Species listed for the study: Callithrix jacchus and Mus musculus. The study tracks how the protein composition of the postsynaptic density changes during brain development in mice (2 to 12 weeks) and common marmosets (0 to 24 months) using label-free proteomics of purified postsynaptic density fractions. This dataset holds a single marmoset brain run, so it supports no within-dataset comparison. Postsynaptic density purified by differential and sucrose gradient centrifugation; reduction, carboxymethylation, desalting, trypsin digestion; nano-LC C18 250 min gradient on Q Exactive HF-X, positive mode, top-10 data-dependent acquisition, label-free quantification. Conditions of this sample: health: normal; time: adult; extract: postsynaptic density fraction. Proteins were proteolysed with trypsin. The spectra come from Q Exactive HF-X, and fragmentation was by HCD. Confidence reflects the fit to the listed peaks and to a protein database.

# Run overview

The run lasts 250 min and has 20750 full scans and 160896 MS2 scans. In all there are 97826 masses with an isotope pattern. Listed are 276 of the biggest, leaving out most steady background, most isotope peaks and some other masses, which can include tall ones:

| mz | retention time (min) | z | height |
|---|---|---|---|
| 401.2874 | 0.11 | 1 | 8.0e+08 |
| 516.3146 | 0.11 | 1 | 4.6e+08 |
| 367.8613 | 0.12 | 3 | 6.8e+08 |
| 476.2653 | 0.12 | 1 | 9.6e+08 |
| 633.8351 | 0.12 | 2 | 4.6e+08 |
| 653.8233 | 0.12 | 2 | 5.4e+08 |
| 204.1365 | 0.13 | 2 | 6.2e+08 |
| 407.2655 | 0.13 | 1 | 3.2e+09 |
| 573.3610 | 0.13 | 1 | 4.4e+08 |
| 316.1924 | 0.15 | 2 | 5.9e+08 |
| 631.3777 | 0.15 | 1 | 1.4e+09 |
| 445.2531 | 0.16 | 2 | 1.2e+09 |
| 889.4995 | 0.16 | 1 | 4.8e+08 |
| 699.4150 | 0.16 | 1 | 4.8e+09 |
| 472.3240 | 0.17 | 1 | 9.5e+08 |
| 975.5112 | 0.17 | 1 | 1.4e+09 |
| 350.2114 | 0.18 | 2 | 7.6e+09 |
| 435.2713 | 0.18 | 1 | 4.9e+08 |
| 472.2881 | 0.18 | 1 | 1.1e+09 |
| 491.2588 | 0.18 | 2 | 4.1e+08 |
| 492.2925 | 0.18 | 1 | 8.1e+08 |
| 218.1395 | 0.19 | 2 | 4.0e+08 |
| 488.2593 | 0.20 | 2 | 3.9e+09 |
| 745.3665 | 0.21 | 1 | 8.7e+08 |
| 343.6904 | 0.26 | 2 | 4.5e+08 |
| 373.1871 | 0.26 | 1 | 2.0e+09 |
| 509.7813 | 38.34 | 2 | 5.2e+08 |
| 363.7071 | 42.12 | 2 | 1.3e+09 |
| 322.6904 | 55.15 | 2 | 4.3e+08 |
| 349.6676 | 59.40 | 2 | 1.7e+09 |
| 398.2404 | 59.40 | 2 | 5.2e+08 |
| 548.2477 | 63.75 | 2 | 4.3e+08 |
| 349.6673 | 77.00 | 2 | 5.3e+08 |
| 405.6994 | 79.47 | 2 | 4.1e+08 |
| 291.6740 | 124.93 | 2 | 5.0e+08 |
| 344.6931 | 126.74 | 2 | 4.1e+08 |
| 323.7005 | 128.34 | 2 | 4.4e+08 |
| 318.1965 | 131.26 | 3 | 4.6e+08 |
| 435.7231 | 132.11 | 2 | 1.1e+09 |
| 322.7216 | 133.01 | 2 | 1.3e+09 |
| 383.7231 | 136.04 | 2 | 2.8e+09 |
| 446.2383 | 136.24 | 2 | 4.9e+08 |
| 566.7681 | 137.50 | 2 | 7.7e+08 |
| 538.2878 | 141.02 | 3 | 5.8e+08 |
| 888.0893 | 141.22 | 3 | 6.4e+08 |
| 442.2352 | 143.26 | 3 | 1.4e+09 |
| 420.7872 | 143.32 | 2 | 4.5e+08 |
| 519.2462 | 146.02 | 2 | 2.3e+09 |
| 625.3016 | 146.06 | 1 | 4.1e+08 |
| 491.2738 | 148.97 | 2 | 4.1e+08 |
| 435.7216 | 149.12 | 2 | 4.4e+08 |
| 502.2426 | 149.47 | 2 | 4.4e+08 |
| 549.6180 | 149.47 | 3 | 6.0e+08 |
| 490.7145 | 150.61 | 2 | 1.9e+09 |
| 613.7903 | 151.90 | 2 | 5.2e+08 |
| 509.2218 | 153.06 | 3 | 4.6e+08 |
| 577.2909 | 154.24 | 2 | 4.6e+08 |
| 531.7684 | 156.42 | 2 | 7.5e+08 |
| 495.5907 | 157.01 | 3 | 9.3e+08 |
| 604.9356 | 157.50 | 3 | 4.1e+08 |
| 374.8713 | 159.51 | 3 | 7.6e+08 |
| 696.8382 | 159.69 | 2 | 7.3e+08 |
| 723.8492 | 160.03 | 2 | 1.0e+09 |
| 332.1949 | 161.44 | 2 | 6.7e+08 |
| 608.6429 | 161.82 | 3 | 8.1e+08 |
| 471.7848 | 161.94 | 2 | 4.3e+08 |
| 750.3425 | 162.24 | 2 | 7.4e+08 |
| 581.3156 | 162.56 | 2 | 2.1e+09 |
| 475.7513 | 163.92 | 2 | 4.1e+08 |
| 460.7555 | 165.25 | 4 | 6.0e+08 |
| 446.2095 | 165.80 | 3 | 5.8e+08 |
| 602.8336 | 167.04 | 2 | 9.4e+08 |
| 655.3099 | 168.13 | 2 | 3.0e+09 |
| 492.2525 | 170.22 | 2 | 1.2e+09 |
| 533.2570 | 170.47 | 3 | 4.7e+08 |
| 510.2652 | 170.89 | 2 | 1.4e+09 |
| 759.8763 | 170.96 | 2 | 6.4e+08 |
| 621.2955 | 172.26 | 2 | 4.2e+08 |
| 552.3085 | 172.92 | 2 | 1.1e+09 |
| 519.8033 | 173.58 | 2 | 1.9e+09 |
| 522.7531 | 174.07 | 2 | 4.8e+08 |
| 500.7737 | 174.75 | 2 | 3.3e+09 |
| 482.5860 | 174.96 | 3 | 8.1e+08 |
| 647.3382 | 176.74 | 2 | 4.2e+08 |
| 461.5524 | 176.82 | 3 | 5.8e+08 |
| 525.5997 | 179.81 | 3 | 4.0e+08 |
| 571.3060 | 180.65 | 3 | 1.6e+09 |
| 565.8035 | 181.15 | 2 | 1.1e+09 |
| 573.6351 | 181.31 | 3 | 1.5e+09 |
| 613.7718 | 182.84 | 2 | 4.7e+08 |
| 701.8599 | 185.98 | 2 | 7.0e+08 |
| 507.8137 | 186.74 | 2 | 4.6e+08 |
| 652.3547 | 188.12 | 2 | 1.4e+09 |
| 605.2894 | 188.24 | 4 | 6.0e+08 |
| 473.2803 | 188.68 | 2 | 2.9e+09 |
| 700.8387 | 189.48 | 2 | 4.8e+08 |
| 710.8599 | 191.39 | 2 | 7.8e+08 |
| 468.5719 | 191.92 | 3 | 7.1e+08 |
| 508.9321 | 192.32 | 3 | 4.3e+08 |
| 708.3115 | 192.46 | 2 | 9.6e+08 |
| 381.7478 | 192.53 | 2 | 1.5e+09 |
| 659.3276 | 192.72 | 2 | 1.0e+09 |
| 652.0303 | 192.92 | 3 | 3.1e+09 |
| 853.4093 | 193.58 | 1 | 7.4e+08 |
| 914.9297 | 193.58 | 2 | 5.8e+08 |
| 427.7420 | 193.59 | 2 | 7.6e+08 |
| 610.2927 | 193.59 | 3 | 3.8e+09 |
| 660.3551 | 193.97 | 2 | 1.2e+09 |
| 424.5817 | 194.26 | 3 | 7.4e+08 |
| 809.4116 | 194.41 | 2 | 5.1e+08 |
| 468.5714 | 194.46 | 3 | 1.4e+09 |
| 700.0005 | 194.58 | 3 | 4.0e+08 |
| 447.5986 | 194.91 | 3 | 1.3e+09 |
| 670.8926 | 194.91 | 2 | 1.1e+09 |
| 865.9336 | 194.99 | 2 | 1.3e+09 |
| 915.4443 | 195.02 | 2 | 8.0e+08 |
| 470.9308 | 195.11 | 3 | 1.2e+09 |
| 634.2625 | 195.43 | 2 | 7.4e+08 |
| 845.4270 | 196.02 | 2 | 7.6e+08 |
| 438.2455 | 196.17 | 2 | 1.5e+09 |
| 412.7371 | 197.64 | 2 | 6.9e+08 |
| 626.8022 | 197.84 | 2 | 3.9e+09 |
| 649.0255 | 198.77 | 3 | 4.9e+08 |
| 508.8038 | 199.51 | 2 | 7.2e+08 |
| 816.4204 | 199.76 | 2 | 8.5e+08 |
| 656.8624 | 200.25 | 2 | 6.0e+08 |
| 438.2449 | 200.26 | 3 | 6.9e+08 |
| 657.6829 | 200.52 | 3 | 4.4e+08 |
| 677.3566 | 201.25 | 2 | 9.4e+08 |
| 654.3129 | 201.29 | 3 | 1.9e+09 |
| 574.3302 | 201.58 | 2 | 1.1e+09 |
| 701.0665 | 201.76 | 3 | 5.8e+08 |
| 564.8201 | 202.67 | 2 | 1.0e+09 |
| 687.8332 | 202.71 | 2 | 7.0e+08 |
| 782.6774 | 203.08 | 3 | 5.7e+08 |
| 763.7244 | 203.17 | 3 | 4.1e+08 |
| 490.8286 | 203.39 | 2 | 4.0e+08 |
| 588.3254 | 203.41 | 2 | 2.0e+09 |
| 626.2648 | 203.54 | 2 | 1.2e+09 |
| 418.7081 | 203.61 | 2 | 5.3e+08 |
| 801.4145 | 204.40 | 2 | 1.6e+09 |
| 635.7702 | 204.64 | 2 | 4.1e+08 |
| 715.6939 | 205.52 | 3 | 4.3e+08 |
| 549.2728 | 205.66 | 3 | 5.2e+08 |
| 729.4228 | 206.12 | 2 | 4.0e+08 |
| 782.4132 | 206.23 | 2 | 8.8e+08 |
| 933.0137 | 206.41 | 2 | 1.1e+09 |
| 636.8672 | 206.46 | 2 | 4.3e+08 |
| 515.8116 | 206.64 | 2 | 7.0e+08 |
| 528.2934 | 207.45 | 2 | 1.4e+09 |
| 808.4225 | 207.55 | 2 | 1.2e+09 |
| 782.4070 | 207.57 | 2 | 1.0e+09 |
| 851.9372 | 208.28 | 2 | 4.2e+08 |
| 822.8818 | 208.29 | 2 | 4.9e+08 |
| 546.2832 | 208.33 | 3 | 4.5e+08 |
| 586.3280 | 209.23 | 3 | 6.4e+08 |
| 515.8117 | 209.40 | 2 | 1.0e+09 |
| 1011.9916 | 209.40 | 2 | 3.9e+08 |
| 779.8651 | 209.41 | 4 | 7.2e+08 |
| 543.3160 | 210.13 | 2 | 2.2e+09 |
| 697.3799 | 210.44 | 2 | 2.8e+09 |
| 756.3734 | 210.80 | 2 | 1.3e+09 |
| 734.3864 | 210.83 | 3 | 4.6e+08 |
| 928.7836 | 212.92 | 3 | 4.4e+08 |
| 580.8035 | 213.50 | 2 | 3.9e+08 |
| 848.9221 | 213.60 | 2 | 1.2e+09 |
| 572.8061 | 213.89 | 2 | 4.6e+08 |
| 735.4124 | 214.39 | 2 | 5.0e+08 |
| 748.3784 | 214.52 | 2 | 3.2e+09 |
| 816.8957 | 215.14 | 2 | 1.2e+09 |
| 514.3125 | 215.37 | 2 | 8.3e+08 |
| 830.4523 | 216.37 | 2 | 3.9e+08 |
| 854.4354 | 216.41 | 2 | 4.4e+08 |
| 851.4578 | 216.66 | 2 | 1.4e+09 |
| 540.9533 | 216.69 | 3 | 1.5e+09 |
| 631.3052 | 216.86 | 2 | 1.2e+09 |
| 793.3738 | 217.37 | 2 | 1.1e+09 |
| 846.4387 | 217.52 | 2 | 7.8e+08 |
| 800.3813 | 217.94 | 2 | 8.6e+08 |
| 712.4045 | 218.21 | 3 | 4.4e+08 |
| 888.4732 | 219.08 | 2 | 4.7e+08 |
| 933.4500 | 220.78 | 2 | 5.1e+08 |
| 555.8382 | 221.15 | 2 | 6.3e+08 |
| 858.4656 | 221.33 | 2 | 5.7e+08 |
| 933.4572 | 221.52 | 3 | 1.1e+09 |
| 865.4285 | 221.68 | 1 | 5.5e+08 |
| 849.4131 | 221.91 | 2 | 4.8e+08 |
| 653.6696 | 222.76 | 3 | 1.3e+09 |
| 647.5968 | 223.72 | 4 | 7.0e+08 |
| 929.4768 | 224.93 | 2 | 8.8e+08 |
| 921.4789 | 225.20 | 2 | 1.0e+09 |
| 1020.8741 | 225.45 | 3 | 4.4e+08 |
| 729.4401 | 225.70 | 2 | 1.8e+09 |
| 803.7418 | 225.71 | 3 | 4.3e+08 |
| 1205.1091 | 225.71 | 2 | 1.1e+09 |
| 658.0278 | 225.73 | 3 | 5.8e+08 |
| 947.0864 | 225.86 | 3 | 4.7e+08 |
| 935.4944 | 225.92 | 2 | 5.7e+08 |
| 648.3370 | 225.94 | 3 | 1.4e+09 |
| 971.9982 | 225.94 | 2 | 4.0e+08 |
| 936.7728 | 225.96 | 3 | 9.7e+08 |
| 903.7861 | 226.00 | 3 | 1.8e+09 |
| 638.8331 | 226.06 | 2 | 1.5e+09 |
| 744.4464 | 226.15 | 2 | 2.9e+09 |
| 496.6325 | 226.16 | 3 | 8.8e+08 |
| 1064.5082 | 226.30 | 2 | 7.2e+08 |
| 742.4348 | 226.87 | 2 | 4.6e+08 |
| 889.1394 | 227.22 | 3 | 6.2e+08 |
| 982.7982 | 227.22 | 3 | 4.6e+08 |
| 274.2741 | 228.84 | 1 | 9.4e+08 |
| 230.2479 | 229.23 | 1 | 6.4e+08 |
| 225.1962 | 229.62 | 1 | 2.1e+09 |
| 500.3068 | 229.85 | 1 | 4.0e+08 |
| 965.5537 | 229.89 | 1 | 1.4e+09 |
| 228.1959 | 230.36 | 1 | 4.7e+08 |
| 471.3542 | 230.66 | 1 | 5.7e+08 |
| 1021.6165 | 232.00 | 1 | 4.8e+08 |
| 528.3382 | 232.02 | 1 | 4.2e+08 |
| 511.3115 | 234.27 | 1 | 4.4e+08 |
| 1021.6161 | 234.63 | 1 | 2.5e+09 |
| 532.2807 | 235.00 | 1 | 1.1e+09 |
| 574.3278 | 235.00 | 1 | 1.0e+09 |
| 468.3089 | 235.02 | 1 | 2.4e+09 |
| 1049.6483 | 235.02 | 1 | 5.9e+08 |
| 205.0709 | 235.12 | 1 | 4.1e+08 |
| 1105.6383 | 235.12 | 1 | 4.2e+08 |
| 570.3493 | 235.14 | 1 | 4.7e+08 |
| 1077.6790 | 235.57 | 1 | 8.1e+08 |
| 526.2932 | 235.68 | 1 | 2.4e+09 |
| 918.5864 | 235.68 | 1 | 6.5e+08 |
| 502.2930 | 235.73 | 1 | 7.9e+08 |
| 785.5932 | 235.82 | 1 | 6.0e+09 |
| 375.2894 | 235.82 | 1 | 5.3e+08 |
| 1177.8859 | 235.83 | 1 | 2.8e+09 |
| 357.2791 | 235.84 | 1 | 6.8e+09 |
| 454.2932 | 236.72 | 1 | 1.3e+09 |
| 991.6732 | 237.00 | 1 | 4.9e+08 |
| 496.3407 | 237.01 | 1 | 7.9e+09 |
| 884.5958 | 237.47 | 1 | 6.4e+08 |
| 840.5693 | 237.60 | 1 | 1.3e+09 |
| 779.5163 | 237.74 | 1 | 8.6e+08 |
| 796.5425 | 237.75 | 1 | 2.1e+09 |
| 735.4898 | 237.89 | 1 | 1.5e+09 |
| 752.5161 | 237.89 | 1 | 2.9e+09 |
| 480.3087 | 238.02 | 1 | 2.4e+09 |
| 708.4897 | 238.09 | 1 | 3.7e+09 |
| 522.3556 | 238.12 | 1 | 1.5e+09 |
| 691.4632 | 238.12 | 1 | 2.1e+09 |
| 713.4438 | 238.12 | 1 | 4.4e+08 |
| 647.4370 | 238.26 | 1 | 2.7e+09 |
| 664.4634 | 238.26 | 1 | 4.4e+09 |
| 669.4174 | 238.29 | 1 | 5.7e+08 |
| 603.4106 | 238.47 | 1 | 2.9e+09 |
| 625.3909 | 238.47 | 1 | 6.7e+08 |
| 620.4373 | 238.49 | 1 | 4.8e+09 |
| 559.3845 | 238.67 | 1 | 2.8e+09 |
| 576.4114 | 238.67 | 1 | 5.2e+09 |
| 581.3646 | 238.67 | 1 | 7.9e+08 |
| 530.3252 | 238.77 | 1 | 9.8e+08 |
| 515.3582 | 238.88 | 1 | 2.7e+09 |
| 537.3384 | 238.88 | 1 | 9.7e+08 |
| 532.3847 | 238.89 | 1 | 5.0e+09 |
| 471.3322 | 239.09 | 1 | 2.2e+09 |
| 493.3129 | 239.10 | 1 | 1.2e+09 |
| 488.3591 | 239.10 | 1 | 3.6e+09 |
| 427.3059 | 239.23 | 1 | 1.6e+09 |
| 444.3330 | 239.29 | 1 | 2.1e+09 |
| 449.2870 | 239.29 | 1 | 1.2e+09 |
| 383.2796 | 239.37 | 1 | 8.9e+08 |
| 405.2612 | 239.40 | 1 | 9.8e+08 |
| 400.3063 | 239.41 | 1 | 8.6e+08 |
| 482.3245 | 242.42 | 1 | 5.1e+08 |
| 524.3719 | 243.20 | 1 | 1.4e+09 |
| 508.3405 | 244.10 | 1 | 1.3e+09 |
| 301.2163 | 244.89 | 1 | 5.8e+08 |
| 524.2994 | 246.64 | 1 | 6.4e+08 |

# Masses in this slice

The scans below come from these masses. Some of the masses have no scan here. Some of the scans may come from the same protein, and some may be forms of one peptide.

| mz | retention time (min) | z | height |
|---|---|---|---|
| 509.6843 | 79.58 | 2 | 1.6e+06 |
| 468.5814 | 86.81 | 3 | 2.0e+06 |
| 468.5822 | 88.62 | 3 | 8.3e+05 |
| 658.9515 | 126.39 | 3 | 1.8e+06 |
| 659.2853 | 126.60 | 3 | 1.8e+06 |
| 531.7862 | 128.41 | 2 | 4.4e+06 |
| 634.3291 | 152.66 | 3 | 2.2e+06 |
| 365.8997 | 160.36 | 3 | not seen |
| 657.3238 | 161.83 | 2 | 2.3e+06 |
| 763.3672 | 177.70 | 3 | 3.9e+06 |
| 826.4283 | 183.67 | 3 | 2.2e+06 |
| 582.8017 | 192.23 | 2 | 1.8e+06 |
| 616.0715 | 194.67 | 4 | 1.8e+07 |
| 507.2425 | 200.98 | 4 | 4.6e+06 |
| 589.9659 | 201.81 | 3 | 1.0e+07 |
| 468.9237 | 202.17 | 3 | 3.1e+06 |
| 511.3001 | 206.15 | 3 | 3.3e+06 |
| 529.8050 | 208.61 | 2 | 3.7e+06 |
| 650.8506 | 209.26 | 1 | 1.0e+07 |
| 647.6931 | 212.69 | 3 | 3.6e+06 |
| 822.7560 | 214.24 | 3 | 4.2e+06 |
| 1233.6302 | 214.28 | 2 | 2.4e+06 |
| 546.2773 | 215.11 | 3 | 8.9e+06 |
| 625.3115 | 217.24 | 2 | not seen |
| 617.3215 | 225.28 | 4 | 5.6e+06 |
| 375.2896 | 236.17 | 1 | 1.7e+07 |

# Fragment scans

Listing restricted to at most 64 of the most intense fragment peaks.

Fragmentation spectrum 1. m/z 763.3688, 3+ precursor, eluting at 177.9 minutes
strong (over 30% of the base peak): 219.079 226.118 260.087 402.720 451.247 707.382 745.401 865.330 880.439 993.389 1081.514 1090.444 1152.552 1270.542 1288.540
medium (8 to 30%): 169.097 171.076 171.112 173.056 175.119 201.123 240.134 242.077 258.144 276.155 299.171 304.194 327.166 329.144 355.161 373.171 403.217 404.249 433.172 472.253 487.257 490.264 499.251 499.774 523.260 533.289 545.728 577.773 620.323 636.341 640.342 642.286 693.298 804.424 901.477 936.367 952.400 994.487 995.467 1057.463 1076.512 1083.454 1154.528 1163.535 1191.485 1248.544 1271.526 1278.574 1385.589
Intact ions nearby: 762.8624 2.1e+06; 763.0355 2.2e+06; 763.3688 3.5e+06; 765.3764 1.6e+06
Annotation: 175.12 y1, 865.33 y7, 433.17 y7++, 936.37 y8, 993.39 y9, 1090.44 y10, 545.73 y10++, 1191.49 y11, 1288.54 y12, 1385.59 y13, 693.30 y13++, 258.14 b3, 523.26 b5, 636.34 b6, 707.38 b7, 804.42 b8, 402.72 b8++, 901.48 b9, 451.25 b9++, 499.77 b10++, 1270.54 y12-H2O, 1271.53 y12-NH3, 240.13 b3-H2O, 169.10 internal-AP, 171.11 internal-GL, 226.12 internal-PGA, 299.17 internal-GLQ, 327.17 internal-TPGA, 490.26 internal-PPPPT
Hits:
- SGLQHLAPPPPTPGAPC[Carboxymethyl]SESER via the M+2 peak, probability 0.99
From: Diacylglycerol kinase (DGKZ, A0A2R8P5C2)

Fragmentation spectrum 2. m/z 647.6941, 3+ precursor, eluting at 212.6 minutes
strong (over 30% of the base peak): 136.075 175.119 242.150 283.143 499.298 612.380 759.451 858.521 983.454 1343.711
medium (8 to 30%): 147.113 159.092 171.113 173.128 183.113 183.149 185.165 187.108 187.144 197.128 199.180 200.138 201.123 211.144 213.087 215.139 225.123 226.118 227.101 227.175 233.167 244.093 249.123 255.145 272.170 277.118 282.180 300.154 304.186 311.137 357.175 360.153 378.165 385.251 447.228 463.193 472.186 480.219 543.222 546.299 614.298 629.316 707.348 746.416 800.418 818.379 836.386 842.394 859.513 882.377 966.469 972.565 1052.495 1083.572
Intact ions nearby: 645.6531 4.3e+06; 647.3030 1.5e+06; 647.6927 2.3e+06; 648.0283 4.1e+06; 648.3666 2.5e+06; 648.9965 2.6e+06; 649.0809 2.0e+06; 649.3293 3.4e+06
Annotation: 175.12 y1, 272.17 y2, 385.25 y3, 499.30 y4, 612.38 y5, 759.45 y6, 858.52 y7, 1343.71 y11, 242.15 b2, 357.18 b3, 255.15 y2-NH3, 225.12 b2-NH3, 966.47 b8-H2O
Hits:
- IQDLKPQC[Carboxymethyl]VVFLNIPR, probability 0.99
From: Diacylglycerol kinase (DGKZ, A0A2R8P5C2)

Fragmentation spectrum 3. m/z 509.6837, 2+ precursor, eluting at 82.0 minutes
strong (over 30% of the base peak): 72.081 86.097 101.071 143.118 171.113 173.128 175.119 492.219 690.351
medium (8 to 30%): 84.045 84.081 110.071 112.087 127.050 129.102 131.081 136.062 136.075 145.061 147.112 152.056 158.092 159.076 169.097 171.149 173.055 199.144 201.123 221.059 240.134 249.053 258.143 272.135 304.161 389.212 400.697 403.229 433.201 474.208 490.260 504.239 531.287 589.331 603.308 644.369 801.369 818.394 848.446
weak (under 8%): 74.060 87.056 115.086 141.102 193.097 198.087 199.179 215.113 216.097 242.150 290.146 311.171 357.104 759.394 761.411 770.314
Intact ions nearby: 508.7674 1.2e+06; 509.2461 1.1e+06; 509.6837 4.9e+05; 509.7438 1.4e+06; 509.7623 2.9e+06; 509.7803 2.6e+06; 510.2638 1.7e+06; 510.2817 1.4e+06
Annotation: -
Hits: unknown

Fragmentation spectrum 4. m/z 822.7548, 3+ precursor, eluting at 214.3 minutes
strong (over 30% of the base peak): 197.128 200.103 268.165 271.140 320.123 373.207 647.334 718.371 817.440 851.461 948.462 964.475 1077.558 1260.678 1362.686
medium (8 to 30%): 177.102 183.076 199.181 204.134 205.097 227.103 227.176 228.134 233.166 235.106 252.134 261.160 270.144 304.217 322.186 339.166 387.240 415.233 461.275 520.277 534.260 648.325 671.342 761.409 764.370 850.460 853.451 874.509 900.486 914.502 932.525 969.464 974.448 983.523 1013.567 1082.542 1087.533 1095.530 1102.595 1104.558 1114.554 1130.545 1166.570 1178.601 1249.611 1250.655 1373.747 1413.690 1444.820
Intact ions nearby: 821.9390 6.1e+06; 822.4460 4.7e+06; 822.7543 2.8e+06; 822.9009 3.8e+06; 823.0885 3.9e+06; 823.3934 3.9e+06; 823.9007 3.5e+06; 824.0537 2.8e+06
Annotation: 764.37 y8, 948.46 y10, 1095.53 y11, 1166.57 y12, 1362.69 y14, 228.13 b2, 1104.56 b10, 339.17 b3-NH3, 671.34 b6-H2O, 974.45 b9-NH3, 1087.53 b10-NH3
Hits:
- QVQVSFSSQIPVAFPSGDASSLSK, probability 0.90
From: DmX-like protein 2 isoform 1 (DMXL2, U3FV43)
Further peaks fit a co-eluting peptide: GFDFTLM[Oxidation]VAGESGLGK (2+), giving 204.13 y2, 205.10 b2, 320.12 b3, 647.33 y7, 718.37 y8, 817.44 y9, 964.48 y10, 1077.56 y11, 1178.60 y12

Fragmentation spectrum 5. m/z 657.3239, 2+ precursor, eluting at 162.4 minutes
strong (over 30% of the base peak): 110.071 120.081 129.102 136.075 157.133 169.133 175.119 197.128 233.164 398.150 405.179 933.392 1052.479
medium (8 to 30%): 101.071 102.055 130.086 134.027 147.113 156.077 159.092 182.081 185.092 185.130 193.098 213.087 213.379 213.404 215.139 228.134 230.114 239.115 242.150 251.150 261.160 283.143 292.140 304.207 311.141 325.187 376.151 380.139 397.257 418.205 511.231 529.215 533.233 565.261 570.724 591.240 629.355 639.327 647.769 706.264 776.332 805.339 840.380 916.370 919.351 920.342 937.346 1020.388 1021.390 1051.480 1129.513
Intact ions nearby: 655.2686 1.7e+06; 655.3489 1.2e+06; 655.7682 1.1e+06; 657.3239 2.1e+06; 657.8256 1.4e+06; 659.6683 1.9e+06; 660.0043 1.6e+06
Annotation: 147.11 y1, 405.18 y3, 591.24 y5, 706.26 y6, 805.34 y7, 933.39 y8, 1129.51 y10, 565.26 y10++, 185.13 b2, 129.10 y1-H2O, 130.09 y1-NH3, 916.37 y8-NH3, 157.13 a2, 101.07 immonium Q, 102.06 immonium E
Hits:
- AIPVQVDGEPC[Carboxymethyl]K, probability 0.99
From: Diacylglycerol kinase (DGKZ, A0A2R8P5C2)

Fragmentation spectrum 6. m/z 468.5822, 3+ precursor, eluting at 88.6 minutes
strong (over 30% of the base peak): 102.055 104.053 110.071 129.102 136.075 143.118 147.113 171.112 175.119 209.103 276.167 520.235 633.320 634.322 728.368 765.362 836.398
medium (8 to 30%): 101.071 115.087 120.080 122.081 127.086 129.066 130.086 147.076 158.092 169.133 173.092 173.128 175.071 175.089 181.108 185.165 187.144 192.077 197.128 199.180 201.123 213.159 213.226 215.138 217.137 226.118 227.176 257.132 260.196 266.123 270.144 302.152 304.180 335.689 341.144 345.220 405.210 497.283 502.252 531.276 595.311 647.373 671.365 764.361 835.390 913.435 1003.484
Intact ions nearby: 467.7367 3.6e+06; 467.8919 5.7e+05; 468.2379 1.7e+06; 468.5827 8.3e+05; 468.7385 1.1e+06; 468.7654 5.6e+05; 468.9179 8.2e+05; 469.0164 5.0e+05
Annotation: 147.11 y1, 260.20 y2, 502.25 y8++, 175.07 b2, 129.10 y1-H2O, 130.09 y1-NH3, 270.14 b3-H2O, 147.08 a2, 101.07 immonium Q, 102.06 immonium E, 110.07 immonium H
Hits:
- SSIIPQDHHELK, probability 0.90
From: DmX-like protein 2 isoform 1 (DMXL2, U3FV43)
Further peaks fit a co-eluting peptide: VAMIDETR (2+), giving 171.11 b2, 175.12 y1, 276.17 y2, 302.15 b3, 405.21 y3, 520.24 y4, 633.32 y5, 764.36 y6

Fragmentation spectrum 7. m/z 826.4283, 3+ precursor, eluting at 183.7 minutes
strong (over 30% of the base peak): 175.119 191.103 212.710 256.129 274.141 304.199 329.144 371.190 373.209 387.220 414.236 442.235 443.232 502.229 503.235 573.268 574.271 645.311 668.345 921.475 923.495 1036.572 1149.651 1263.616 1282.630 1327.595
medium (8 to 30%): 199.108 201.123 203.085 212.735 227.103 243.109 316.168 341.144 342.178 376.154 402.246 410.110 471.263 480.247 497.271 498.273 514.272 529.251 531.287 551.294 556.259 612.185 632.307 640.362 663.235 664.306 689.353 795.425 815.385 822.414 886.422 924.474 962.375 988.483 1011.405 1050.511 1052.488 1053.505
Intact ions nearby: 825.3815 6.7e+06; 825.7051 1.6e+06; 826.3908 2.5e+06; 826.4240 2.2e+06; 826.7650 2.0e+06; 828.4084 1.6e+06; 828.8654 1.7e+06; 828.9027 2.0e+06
Annotation: 175.12 y1, 402.25 y3, 531.29 y4, 668.35 y5, 815.39 y6, 886.42 y7, 1327.60 y11, 664.31 y11++, 274.14 b3, 387.22 b4, 795.43 b8, 923.50 b9, 1036.57 b10, 1149.65 b11, 514.27 y4-NH3, 822.41 y7-CH4SO, 632.31 y11-CH4SO++, 256.13 b3-H2O, 341.14 internal-PDQ
Hits:
- SSVLVTHAQLLPDQTAM[Oxidation]HEVQR via the M+1 peak, probability 0.99
From: DmX-like protein 2 isoform 1 (DMXL2, U3FV43)

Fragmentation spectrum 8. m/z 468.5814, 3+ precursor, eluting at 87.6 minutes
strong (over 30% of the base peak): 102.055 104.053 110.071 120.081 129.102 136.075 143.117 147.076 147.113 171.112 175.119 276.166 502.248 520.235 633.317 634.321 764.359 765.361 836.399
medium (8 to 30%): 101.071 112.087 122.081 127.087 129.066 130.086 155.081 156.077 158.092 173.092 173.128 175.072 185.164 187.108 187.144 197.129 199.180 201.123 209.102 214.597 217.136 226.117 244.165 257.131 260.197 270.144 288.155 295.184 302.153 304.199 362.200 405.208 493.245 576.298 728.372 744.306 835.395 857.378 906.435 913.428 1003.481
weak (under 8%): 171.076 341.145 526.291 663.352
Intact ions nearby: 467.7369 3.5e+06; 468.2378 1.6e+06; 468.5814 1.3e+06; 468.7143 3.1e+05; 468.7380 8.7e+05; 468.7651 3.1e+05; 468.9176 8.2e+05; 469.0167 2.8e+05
Same precursor as scan 6. Shared peaks include scan 6's b2, y1, y2 and y8++.
Annotation: 147.11 y1, 260.20 y2, 526.29 y4, 663.35 y5, 906.44 y7, 1003.48 y8, 502.25 y8++, 175.07 b2, 288.16 b3, 129.10 y1-H2O, 130.09 y1-NH3, 493.25 y8-H2O++, 270.14 b3-H2O, 147.08 a2, 101.07 immonium Q, 102.06 immonium E, 110.07 immonium H
Hits:
- SSIIPQDHHELK, probability 0.99
From: DmX-like protein 2 isoform 1 (DMXL2, U3FV43)
Further peaks fit a co-eluting peptide: VAMIDETR (2+), giving 171.11 b2, 175.12 y1, 276.17 y2, 302.15 b3, 405.21 y3, 520.24 y4, 633.32 y5, 764.36 y6, 835.40 y7

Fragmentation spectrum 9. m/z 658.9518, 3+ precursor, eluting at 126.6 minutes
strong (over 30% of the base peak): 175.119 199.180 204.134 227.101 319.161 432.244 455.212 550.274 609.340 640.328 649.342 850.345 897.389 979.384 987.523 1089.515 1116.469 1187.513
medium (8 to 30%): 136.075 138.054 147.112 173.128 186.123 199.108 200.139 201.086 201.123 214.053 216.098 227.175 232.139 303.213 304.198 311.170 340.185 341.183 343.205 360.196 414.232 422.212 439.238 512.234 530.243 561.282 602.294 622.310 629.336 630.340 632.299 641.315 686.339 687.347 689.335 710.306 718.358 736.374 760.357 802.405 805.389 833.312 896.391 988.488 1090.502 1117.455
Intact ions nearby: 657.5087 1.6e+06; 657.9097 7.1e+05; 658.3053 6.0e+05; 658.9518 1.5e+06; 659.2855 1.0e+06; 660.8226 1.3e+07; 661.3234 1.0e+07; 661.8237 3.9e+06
Annotation: 175.12 y1, 232.14 y2, 360.20 y3, 602.29 y5, 689.34 y6, 850.35 y7, 979.38 y8, 422.21 b4, 550.27 b5, 649.34 b6, 736.37 b7, 897.39 b8, 833.31 y7-NH3, 718.36 b7-H2O
Hits:
- HGNIQVSC[Carboxymethyl]VEC[Carboxymethyl]SNQQGR, probability 0.99
From: DmX-like protein 2 isoform 1 (DMXL2, U3FV43)

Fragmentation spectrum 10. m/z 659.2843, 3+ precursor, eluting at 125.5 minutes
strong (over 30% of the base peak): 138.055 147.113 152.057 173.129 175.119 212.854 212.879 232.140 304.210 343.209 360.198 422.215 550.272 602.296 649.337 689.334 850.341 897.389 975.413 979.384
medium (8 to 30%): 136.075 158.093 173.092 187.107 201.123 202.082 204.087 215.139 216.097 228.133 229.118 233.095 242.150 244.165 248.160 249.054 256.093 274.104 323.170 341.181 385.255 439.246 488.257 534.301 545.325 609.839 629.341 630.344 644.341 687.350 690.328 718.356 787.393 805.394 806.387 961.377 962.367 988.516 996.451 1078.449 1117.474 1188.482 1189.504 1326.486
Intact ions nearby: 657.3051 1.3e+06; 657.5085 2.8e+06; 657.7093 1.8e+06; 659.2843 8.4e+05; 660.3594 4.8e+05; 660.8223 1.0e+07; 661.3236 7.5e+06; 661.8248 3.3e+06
Annotation: 175.12 y1, 232.14 y2, 360.20 y3, 488.26 y4, 602.30 y5, 689.33 y6, 850.34 y7, 979.38 y8, 1078.45 y9, 1326.49 y11, 422.22 b4, 550.27 b5, 649.34 b6, 897.39 b8, 996.45 b9, 158.09 y1-NH3, 961.38 y8-H2O, 962.37 y8-NH3, 718.36 b7-H2O, 187.11 internal-VS, 201.12 internal-VE-CO, 202.08 internal-SN, 228.13 internal-NI, 229.12 internal-VE, 242.15 internal-IQ, 249.05 internal-SC[Carboxymethyl]
Hits:
- HGNIQVSC[Carboxymethyl]VEC[Carboxymethyl]SNQQGR via the M+1 peak, probability 0.99
From: DmX-like protein 2 isoform 1 (DMXL2, U3FV43)

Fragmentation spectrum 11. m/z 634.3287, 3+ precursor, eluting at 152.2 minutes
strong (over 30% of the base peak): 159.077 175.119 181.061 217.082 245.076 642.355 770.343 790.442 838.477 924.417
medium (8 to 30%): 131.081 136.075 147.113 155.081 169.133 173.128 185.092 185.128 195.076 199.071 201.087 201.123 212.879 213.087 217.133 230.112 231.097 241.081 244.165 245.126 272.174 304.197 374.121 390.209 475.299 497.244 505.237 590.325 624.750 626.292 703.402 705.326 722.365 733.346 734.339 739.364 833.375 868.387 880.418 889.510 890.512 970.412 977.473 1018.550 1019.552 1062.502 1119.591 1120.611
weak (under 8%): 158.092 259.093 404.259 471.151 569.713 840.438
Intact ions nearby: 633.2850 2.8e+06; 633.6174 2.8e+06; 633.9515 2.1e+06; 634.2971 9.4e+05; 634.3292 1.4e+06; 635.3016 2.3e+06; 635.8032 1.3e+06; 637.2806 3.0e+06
Annotation: 175.12 y1, 642.36 y5, 838.48 y7, 159.08 b2, 230.11 b3, 1062.50 b10, 158.09 y1-NH3, 734.34 b14-NH3++, 131.08 a2, 705.33 internal-PLHNDQ
Hits:
- SAAPLHNDQQPVPEQLR via the M+1 peak, probability 0.70
From: Diacylglycerol kinase (DGKZ, A0A2R8P5C2), if the peptide is right

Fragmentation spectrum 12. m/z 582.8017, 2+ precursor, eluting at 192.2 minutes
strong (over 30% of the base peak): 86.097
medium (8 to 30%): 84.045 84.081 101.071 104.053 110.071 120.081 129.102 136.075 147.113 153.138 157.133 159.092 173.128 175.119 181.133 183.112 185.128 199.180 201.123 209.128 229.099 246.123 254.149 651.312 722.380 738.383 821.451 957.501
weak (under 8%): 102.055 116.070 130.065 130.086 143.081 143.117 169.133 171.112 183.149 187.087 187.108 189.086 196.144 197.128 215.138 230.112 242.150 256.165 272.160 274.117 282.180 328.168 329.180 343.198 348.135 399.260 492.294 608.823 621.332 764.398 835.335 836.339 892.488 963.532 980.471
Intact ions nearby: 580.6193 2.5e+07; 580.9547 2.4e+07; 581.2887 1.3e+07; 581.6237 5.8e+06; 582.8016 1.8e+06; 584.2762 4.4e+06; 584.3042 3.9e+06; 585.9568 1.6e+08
Annotation: 175.12 y1, 651.31 y5, 764.40 y6, 980.47 y8, 185.13 b2, 272.16 b3, 254.15 b3-H2O, 157.13 a2, 84.05 immonium E-H2O, 86.10 immonium L/I, 102.06 immonium E
Hits:
- ALSELTTC[Carboxymethyl]LR, probability 0.98
From: Stromal interaction molecule 2 (Stim2, P83093, Mus musculus)
Further peaks fit a co-eluting peptide: LSAAVTEAFVR (2+), giving 201.12 b2, 343.20 b4, 492.29 y4, 621.33 y5, 722.38 y6, 821.45 y7, 892.49 y8

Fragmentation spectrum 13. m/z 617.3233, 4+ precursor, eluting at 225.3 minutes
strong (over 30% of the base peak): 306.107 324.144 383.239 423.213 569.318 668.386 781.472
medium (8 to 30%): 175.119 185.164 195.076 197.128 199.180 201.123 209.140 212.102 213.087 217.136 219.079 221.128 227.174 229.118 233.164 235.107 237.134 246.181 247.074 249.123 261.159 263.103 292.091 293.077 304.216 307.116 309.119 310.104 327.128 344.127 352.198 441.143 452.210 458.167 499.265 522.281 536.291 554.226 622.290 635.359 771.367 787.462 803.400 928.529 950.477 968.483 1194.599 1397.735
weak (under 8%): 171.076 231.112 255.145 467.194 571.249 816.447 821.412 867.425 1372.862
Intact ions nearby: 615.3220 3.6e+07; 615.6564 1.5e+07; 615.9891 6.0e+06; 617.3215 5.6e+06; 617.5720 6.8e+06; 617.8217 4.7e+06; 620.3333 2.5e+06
Annotation: 246.18 y2, 383.24 y3, 569.32 y4, 668.39 y5, 781.47 y6, 261.16 y6+++, 928.53 y7, 1397.74 y12, 212.10 b2, 327.13 b3, 458.17 b4, 571.25 b5, 195.08 b2-NH3, 309.12 b3-H2O, 310.10 b3-NH3, 441.14 b4-NH3, 554.23 b5-NH3, 197.13 internal-PV, 209.14 internal-HV-CO, 213.09 internal-PD, 219.08 internal-DM-CO, 221.13 internal-FT-CO, 231.11 internal-FT-H2O, 237.13 internal-HV, 247.07 internal-DM, 249.12 internal-FT, 324.14 internal-WH, 344.13 internal-PDM, 352.20 internal-TIH, 423.21 internal-VWH, 499.27 internal-FTIH, 522.28 internal-VWHV
Hits:
- NPDMLFTIHPVDGTFLVWHVK, probability 0.99
From: DmX-like protein 2 isoform 1 (DMXL2, U3FV43)

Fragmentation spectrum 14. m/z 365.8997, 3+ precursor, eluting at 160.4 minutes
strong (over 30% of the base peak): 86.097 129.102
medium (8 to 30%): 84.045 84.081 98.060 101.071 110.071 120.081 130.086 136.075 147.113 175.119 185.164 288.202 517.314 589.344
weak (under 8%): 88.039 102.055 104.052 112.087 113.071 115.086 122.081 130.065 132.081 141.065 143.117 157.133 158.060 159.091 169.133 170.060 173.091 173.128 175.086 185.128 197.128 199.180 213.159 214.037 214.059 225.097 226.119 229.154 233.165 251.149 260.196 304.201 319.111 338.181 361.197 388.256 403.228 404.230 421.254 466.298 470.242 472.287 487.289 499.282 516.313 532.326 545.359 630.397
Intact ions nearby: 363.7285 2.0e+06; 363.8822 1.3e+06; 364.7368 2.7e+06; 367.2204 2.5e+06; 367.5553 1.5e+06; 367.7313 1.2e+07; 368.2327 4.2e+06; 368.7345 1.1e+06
Annotation: -
Hits: no peptide assigned

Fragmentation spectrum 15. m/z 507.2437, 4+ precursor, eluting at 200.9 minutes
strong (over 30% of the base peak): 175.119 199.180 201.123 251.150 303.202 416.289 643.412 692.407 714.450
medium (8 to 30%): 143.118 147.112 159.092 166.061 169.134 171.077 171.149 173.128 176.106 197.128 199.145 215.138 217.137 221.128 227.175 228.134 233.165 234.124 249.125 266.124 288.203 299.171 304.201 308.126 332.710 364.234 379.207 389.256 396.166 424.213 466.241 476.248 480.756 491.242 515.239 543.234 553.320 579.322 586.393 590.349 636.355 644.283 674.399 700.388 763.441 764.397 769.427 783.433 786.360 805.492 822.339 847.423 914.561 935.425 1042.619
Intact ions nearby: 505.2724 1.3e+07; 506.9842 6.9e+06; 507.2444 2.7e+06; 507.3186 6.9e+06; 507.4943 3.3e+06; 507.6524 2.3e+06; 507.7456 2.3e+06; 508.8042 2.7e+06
Annotation: 175.12 y1, 288.20 y2, 553.32 y4, 234.12 y5+++, 847.42 y6, 424.21 y6++, 480.76 y7++, 636.36 y5-CH4SO, 396.17 b3-H2O, 543.23 b4-H2O, 644.28 b5-H2O, 249.13 a2, 491.24 prec-CH4SO++++
Hits:
- EFHFTSSTEIFM[Oxidation]HQLR, probability 0.90
From: DmX-like protein 2 isoform 1 (DMXL2, U3FV43)

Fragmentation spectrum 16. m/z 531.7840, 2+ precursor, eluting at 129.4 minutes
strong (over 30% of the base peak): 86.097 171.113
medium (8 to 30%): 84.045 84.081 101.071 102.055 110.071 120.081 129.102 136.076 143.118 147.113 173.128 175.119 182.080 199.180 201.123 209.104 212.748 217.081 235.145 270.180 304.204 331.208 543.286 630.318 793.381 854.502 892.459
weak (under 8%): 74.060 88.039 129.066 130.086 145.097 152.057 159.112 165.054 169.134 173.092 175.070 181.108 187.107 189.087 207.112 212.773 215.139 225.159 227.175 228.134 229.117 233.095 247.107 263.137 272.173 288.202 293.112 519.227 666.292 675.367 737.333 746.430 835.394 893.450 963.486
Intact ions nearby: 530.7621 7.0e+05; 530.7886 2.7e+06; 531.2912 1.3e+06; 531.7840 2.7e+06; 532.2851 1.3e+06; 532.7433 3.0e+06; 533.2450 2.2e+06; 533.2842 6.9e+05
Annotation: 175.12 y1, 331.21 y3, 543.29 y5, 630.32 y6, 793.38 y7, 963.49 y9, 171.11 b2, 270.18 b3, 143.12 a2, 88.04 immonium D, 136.08 immonium Y
Hits:
- VAVYSPDGVR, probability 0.99
From: Calcium uniporter protein (MCU, F6WI22)

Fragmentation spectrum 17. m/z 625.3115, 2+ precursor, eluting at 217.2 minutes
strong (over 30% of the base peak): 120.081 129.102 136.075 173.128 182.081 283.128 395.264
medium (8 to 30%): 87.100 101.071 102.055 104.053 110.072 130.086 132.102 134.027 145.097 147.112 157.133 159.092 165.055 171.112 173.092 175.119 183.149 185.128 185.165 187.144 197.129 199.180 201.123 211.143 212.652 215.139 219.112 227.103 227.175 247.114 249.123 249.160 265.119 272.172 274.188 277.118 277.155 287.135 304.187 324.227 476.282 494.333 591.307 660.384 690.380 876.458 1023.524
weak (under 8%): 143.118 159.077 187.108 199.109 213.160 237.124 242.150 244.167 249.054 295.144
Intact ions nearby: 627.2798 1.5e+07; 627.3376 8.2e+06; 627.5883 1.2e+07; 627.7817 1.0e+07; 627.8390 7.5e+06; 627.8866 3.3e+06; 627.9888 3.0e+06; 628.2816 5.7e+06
Annotation: 182.08 y1, 283.13 y2, 159.08 b2, 287.14 b3, 265.12 y2-H2O, 101.07 immonium Q, 120.08 immonium F, 136.08 immonium Y
Hits:
- TGQFFLSSVTY, probability 0.60
From: DmX-like protein 2 isoform 1 (DMXL2, U3FV43), if the peptide is right

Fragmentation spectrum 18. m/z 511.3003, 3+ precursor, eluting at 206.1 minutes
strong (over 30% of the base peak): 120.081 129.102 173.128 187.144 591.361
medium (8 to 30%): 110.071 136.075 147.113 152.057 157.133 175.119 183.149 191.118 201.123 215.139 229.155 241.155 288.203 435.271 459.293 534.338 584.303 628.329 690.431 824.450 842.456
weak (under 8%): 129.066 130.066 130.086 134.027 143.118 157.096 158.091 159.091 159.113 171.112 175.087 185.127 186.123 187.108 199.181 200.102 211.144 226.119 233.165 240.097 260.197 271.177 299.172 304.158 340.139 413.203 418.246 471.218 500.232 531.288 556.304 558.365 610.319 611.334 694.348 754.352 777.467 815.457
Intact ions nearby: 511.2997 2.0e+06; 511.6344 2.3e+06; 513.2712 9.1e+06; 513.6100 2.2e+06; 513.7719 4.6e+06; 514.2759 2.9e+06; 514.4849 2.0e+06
Annotation: 175.12 y1, 288.20 y2, 435.27 y3, 534.34 y4, 591.36 y5, 690.43 y6, 777.47 y7, 215.14 b2, 842.46 b8, 158.09 y1-NH3, 271.18 y2-NH3, 418.25 y3-NH3, 824.45 b8-H2O, 187.14 a2, 129.10 internal-VG-CO, 157.10 internal-VG, 159.11 internal-SV-CO, 173.13 internal-IS-CO, 183.15 internal-PI-CO, 187.11 internal-SV, 201.12 internal-IS, 211.14 internal-PI, 413.20 internal-PISD, 500.23 internal-PISDS, 120.08 immonium F
Hits:
- TLKPISDSVGVFLR, probability 0.99
From: Calcium uniporter protein (MCU, F6WI22)

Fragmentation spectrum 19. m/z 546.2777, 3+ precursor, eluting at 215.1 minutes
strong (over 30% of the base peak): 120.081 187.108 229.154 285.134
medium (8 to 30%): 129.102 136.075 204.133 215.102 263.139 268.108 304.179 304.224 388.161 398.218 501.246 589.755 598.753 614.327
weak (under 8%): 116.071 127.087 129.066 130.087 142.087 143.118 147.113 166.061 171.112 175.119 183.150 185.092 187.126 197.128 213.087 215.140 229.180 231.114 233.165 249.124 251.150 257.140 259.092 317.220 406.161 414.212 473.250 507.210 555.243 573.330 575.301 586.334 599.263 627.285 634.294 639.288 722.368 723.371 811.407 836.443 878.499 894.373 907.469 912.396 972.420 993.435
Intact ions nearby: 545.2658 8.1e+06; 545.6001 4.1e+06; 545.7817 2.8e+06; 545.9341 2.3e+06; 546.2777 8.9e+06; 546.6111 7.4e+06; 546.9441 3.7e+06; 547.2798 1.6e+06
Annotation: 229.15 y2, 285.13 b2, 398.22 b3, 627.29 b5, 811.41 b7, 972.42 b8, 555.24 b9++, 598.75 b10++, 722.37 b6-H2O, 589.76 b10-H2O++, 639.29 b11-H2O++, 257.14 a2, 187.11 internal-SV, 251.15 internal-HL, 120.08 immonium F
Hits:
- FHLNDLAC[Carboxymethyl]HSVLPL, probability 0.99
From: DmX-like protein 2 isoform 1 (DMXL2, U3FV43) (or a close relative)

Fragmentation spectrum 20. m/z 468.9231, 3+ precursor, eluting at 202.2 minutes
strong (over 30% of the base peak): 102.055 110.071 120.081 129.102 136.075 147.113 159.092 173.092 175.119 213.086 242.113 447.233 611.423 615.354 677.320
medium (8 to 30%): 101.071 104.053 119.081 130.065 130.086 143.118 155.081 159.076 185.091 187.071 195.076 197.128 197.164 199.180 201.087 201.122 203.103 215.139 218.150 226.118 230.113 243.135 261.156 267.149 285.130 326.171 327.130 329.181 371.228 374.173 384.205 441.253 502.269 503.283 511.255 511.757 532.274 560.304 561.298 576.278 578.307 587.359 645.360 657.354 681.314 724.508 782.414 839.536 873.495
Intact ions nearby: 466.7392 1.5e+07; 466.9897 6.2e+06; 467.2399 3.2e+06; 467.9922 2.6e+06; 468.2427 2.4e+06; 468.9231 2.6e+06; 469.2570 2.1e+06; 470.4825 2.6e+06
Annotation: 147.11 y1, 261.16 y2, 447.23 y3, 576.28 y4, 677.32 y5, 371.23 b3, 502.27 b4, 615.35 b5, 129.10 y1-H2O, 130.09 y1-NH3, 587.36 a5, 374.17 internal-IEM, 102.06 immonium E, 104.05 immonium M, 159.09 immonium W
Hits:
- KIEMLLTEWNK, probability 0.99
From: DmX-like protein 2 isoform 1 (DMXL2, U3FV43)

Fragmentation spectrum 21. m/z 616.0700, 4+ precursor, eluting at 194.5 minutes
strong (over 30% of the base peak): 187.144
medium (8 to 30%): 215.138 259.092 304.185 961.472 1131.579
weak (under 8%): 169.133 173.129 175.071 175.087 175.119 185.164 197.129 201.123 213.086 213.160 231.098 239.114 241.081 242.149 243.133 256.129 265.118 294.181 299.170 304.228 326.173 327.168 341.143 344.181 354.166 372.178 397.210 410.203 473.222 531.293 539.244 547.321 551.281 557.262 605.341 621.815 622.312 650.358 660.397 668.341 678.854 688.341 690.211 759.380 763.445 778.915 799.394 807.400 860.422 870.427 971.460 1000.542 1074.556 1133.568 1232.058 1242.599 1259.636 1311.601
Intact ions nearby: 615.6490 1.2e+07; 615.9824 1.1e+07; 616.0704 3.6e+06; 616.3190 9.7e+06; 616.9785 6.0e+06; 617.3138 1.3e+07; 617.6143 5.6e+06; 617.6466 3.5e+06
Annotation: 175.12 y1, 531.29 y4, 668.34 y5, 799.39 y6, 870.43 y7, 971.46 y8, 1311.60 y11, 175.07 b2, 860.42 y15-NH3++, 256.13 b3-H2O
Hits:
- SSVLVTHAQLLPDQTAMHEVQR via the M+1 peak, probability 0.60
- SSVLVTHAQ[Deamidated]LLPDQTAMHEVQR, probability 0.25
Deamidation and a 13C precursor both add about 1 Da.
From: DmX-like protein 2 isoform 1 (DMXL2, U3FV43)

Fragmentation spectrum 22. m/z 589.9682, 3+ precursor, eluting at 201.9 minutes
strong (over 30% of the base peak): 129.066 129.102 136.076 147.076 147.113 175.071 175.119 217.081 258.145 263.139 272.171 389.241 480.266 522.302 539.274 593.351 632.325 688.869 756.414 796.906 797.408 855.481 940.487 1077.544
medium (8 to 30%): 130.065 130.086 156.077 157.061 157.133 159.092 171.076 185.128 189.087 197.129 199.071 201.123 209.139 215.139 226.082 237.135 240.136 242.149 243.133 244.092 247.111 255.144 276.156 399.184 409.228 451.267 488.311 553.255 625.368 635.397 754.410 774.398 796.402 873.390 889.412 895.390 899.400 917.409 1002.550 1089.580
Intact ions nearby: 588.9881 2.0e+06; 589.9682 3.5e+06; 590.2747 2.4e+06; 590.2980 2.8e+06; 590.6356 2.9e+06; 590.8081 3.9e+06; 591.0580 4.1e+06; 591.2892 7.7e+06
Annotation: 175.12 y1, 272.17 y2, 409.23 y3, 480.27 y4, 593.35 y5, 756.41 y6, 855.48 y7, 1002.55 y8, 1089.58 y9, 255.14 y2-NH3, 199.07 b2-NH3, 895.39 b8-H2O, 136.08 immonium Y
Hits:
- QSSTQFSFVYLAHPR, probability 0.99
From: DmX-like protein 2 isoform 1 (DMXL2, U3FV43)

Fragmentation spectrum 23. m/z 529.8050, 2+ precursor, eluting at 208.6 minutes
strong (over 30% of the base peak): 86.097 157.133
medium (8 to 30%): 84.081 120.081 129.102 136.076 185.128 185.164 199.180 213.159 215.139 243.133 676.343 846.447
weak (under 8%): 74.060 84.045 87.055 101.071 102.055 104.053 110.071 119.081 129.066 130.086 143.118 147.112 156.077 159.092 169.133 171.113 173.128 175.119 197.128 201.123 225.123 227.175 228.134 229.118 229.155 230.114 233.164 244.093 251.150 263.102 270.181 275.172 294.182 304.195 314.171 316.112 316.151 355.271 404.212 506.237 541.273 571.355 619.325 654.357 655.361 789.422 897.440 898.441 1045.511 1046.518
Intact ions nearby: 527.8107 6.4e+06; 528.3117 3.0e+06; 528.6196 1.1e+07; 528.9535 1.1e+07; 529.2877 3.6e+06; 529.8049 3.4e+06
Annotation: 175.12 y1, 506.24 y4, 619.33 y5, 676.34 y6, 789.42 y7, 846.45 y8, 213.16 b2, 270.18 b3, 185.16 a2, 143.12 internal-LG-CO, 171.11 internal-LG, 228.13 internal-GLG, 86.10 immonium L/I
Hits:
- VLGLGLGC[Carboxymethyl]LR, probability 0.99
From: Tudor-interacting repair regulator protein (NUDT16L1, U3DWA7)

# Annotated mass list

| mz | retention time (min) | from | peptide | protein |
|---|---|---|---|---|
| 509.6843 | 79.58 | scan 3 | unknown | - |
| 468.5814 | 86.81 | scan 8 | SSIIPQDHHELK | DMXL2 |
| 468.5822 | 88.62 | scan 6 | SSIIPQDHHELK | DMXL2 |
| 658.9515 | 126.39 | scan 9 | HGNIQVSC[Carboxymethyl]VEC[Carboxymethyl]SNQQGR | DMXL2 |
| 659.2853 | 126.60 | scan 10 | HGNIQVSC[Carboxymethyl]VEC[Carboxymethyl]SNQQGR via the M+1 peak | DMXL2 |
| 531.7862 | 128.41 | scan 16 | VAVYSPDGVR | MCU |
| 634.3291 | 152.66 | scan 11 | SAAPLHNDQQPVPEQLR via the M+1 peak (uncertain) | DGKZ, if the peptide is right |
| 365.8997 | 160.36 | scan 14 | unknown | - |
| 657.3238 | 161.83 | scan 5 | AIPVQVDGEPC[Carboxymethyl]K | DGKZ |
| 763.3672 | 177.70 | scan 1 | SGLQHLAPPPPTPGAPC[Carboxymethyl]SESER via the M+2 peak | DGKZ |
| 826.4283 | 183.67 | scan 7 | SSVLVTHAQLLPDQTAM[Oxidation]HEVQR via the M+1 peak | DMXL2 |
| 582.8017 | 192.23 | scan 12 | ALSELTTC[Carboxymethyl]LR | Stim2 |
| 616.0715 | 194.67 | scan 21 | SSVLVTHAQLLPDQTAMHEVQR via the M+1 peak (uncertain) | DMXL2 |
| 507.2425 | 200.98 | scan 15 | EFHFTSSTEIFM[Oxidation]HQLR | DMXL2 |
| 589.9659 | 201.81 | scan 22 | QSSTQFSFVYLAHPR | DMXL2 |
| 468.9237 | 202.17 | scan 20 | KIEMLLTEWNK | DMXL2 |
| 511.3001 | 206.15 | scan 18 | TLKPISDSVGVFLR | MCU |
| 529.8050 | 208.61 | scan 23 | VLGLGLGC[Carboxymethyl]LR | NUDT16L1 |
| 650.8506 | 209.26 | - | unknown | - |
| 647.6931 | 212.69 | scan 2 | IQDLKPQC[Carboxymethyl]VVFLNIPR | DGKZ |
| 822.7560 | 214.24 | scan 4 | QVQVSFSSQIPVAFPSGDASSLSK | DMXL2 |
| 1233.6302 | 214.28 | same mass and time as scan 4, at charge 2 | QVQVSFSSQIPVAFPSGDASSLSK | DMXL2 |
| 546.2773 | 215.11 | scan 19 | FHLNDLAC[Carboxymethyl]HSVLPL | DMXL2 (or a close relative) |
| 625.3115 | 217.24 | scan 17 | TGQFFLSSVTY (uncertain) | DMXL2, if the peptide is right |
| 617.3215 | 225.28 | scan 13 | NPDMLFTIHPVDGTFLVWHVK | DMXL2 |
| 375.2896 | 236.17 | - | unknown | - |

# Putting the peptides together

- Scans 1, 2 and 5: 3 peptides of Diacylglycerol kinase (DGKZ, A0A2R8P5C2). These scans cover residues 264-285, 722-737 and 799-810 of its 1133 residues. Scan 11 may belong here too.
- Scans 4, 6, 7, 8, 9, 10, 13, 15, 19, 20, 21 and 22: 9 peptides of DmX-like protein 2 isoform 1 (DMXL2, U3FV43). These scans cover residues 55-71, 205-216, 219-233, 325-346, 397-412, 494-525, 537-560 and 651-664 of its 3037 residues. 1 of the peptides could also come from a close relative. Scan 17 may belong here too.
- Scans 16 and 18: 2 peptides of Calcium uniporter protein (MCU, F6WI22). These scans cover residues 99-112 and 124-133 of its 350 residues.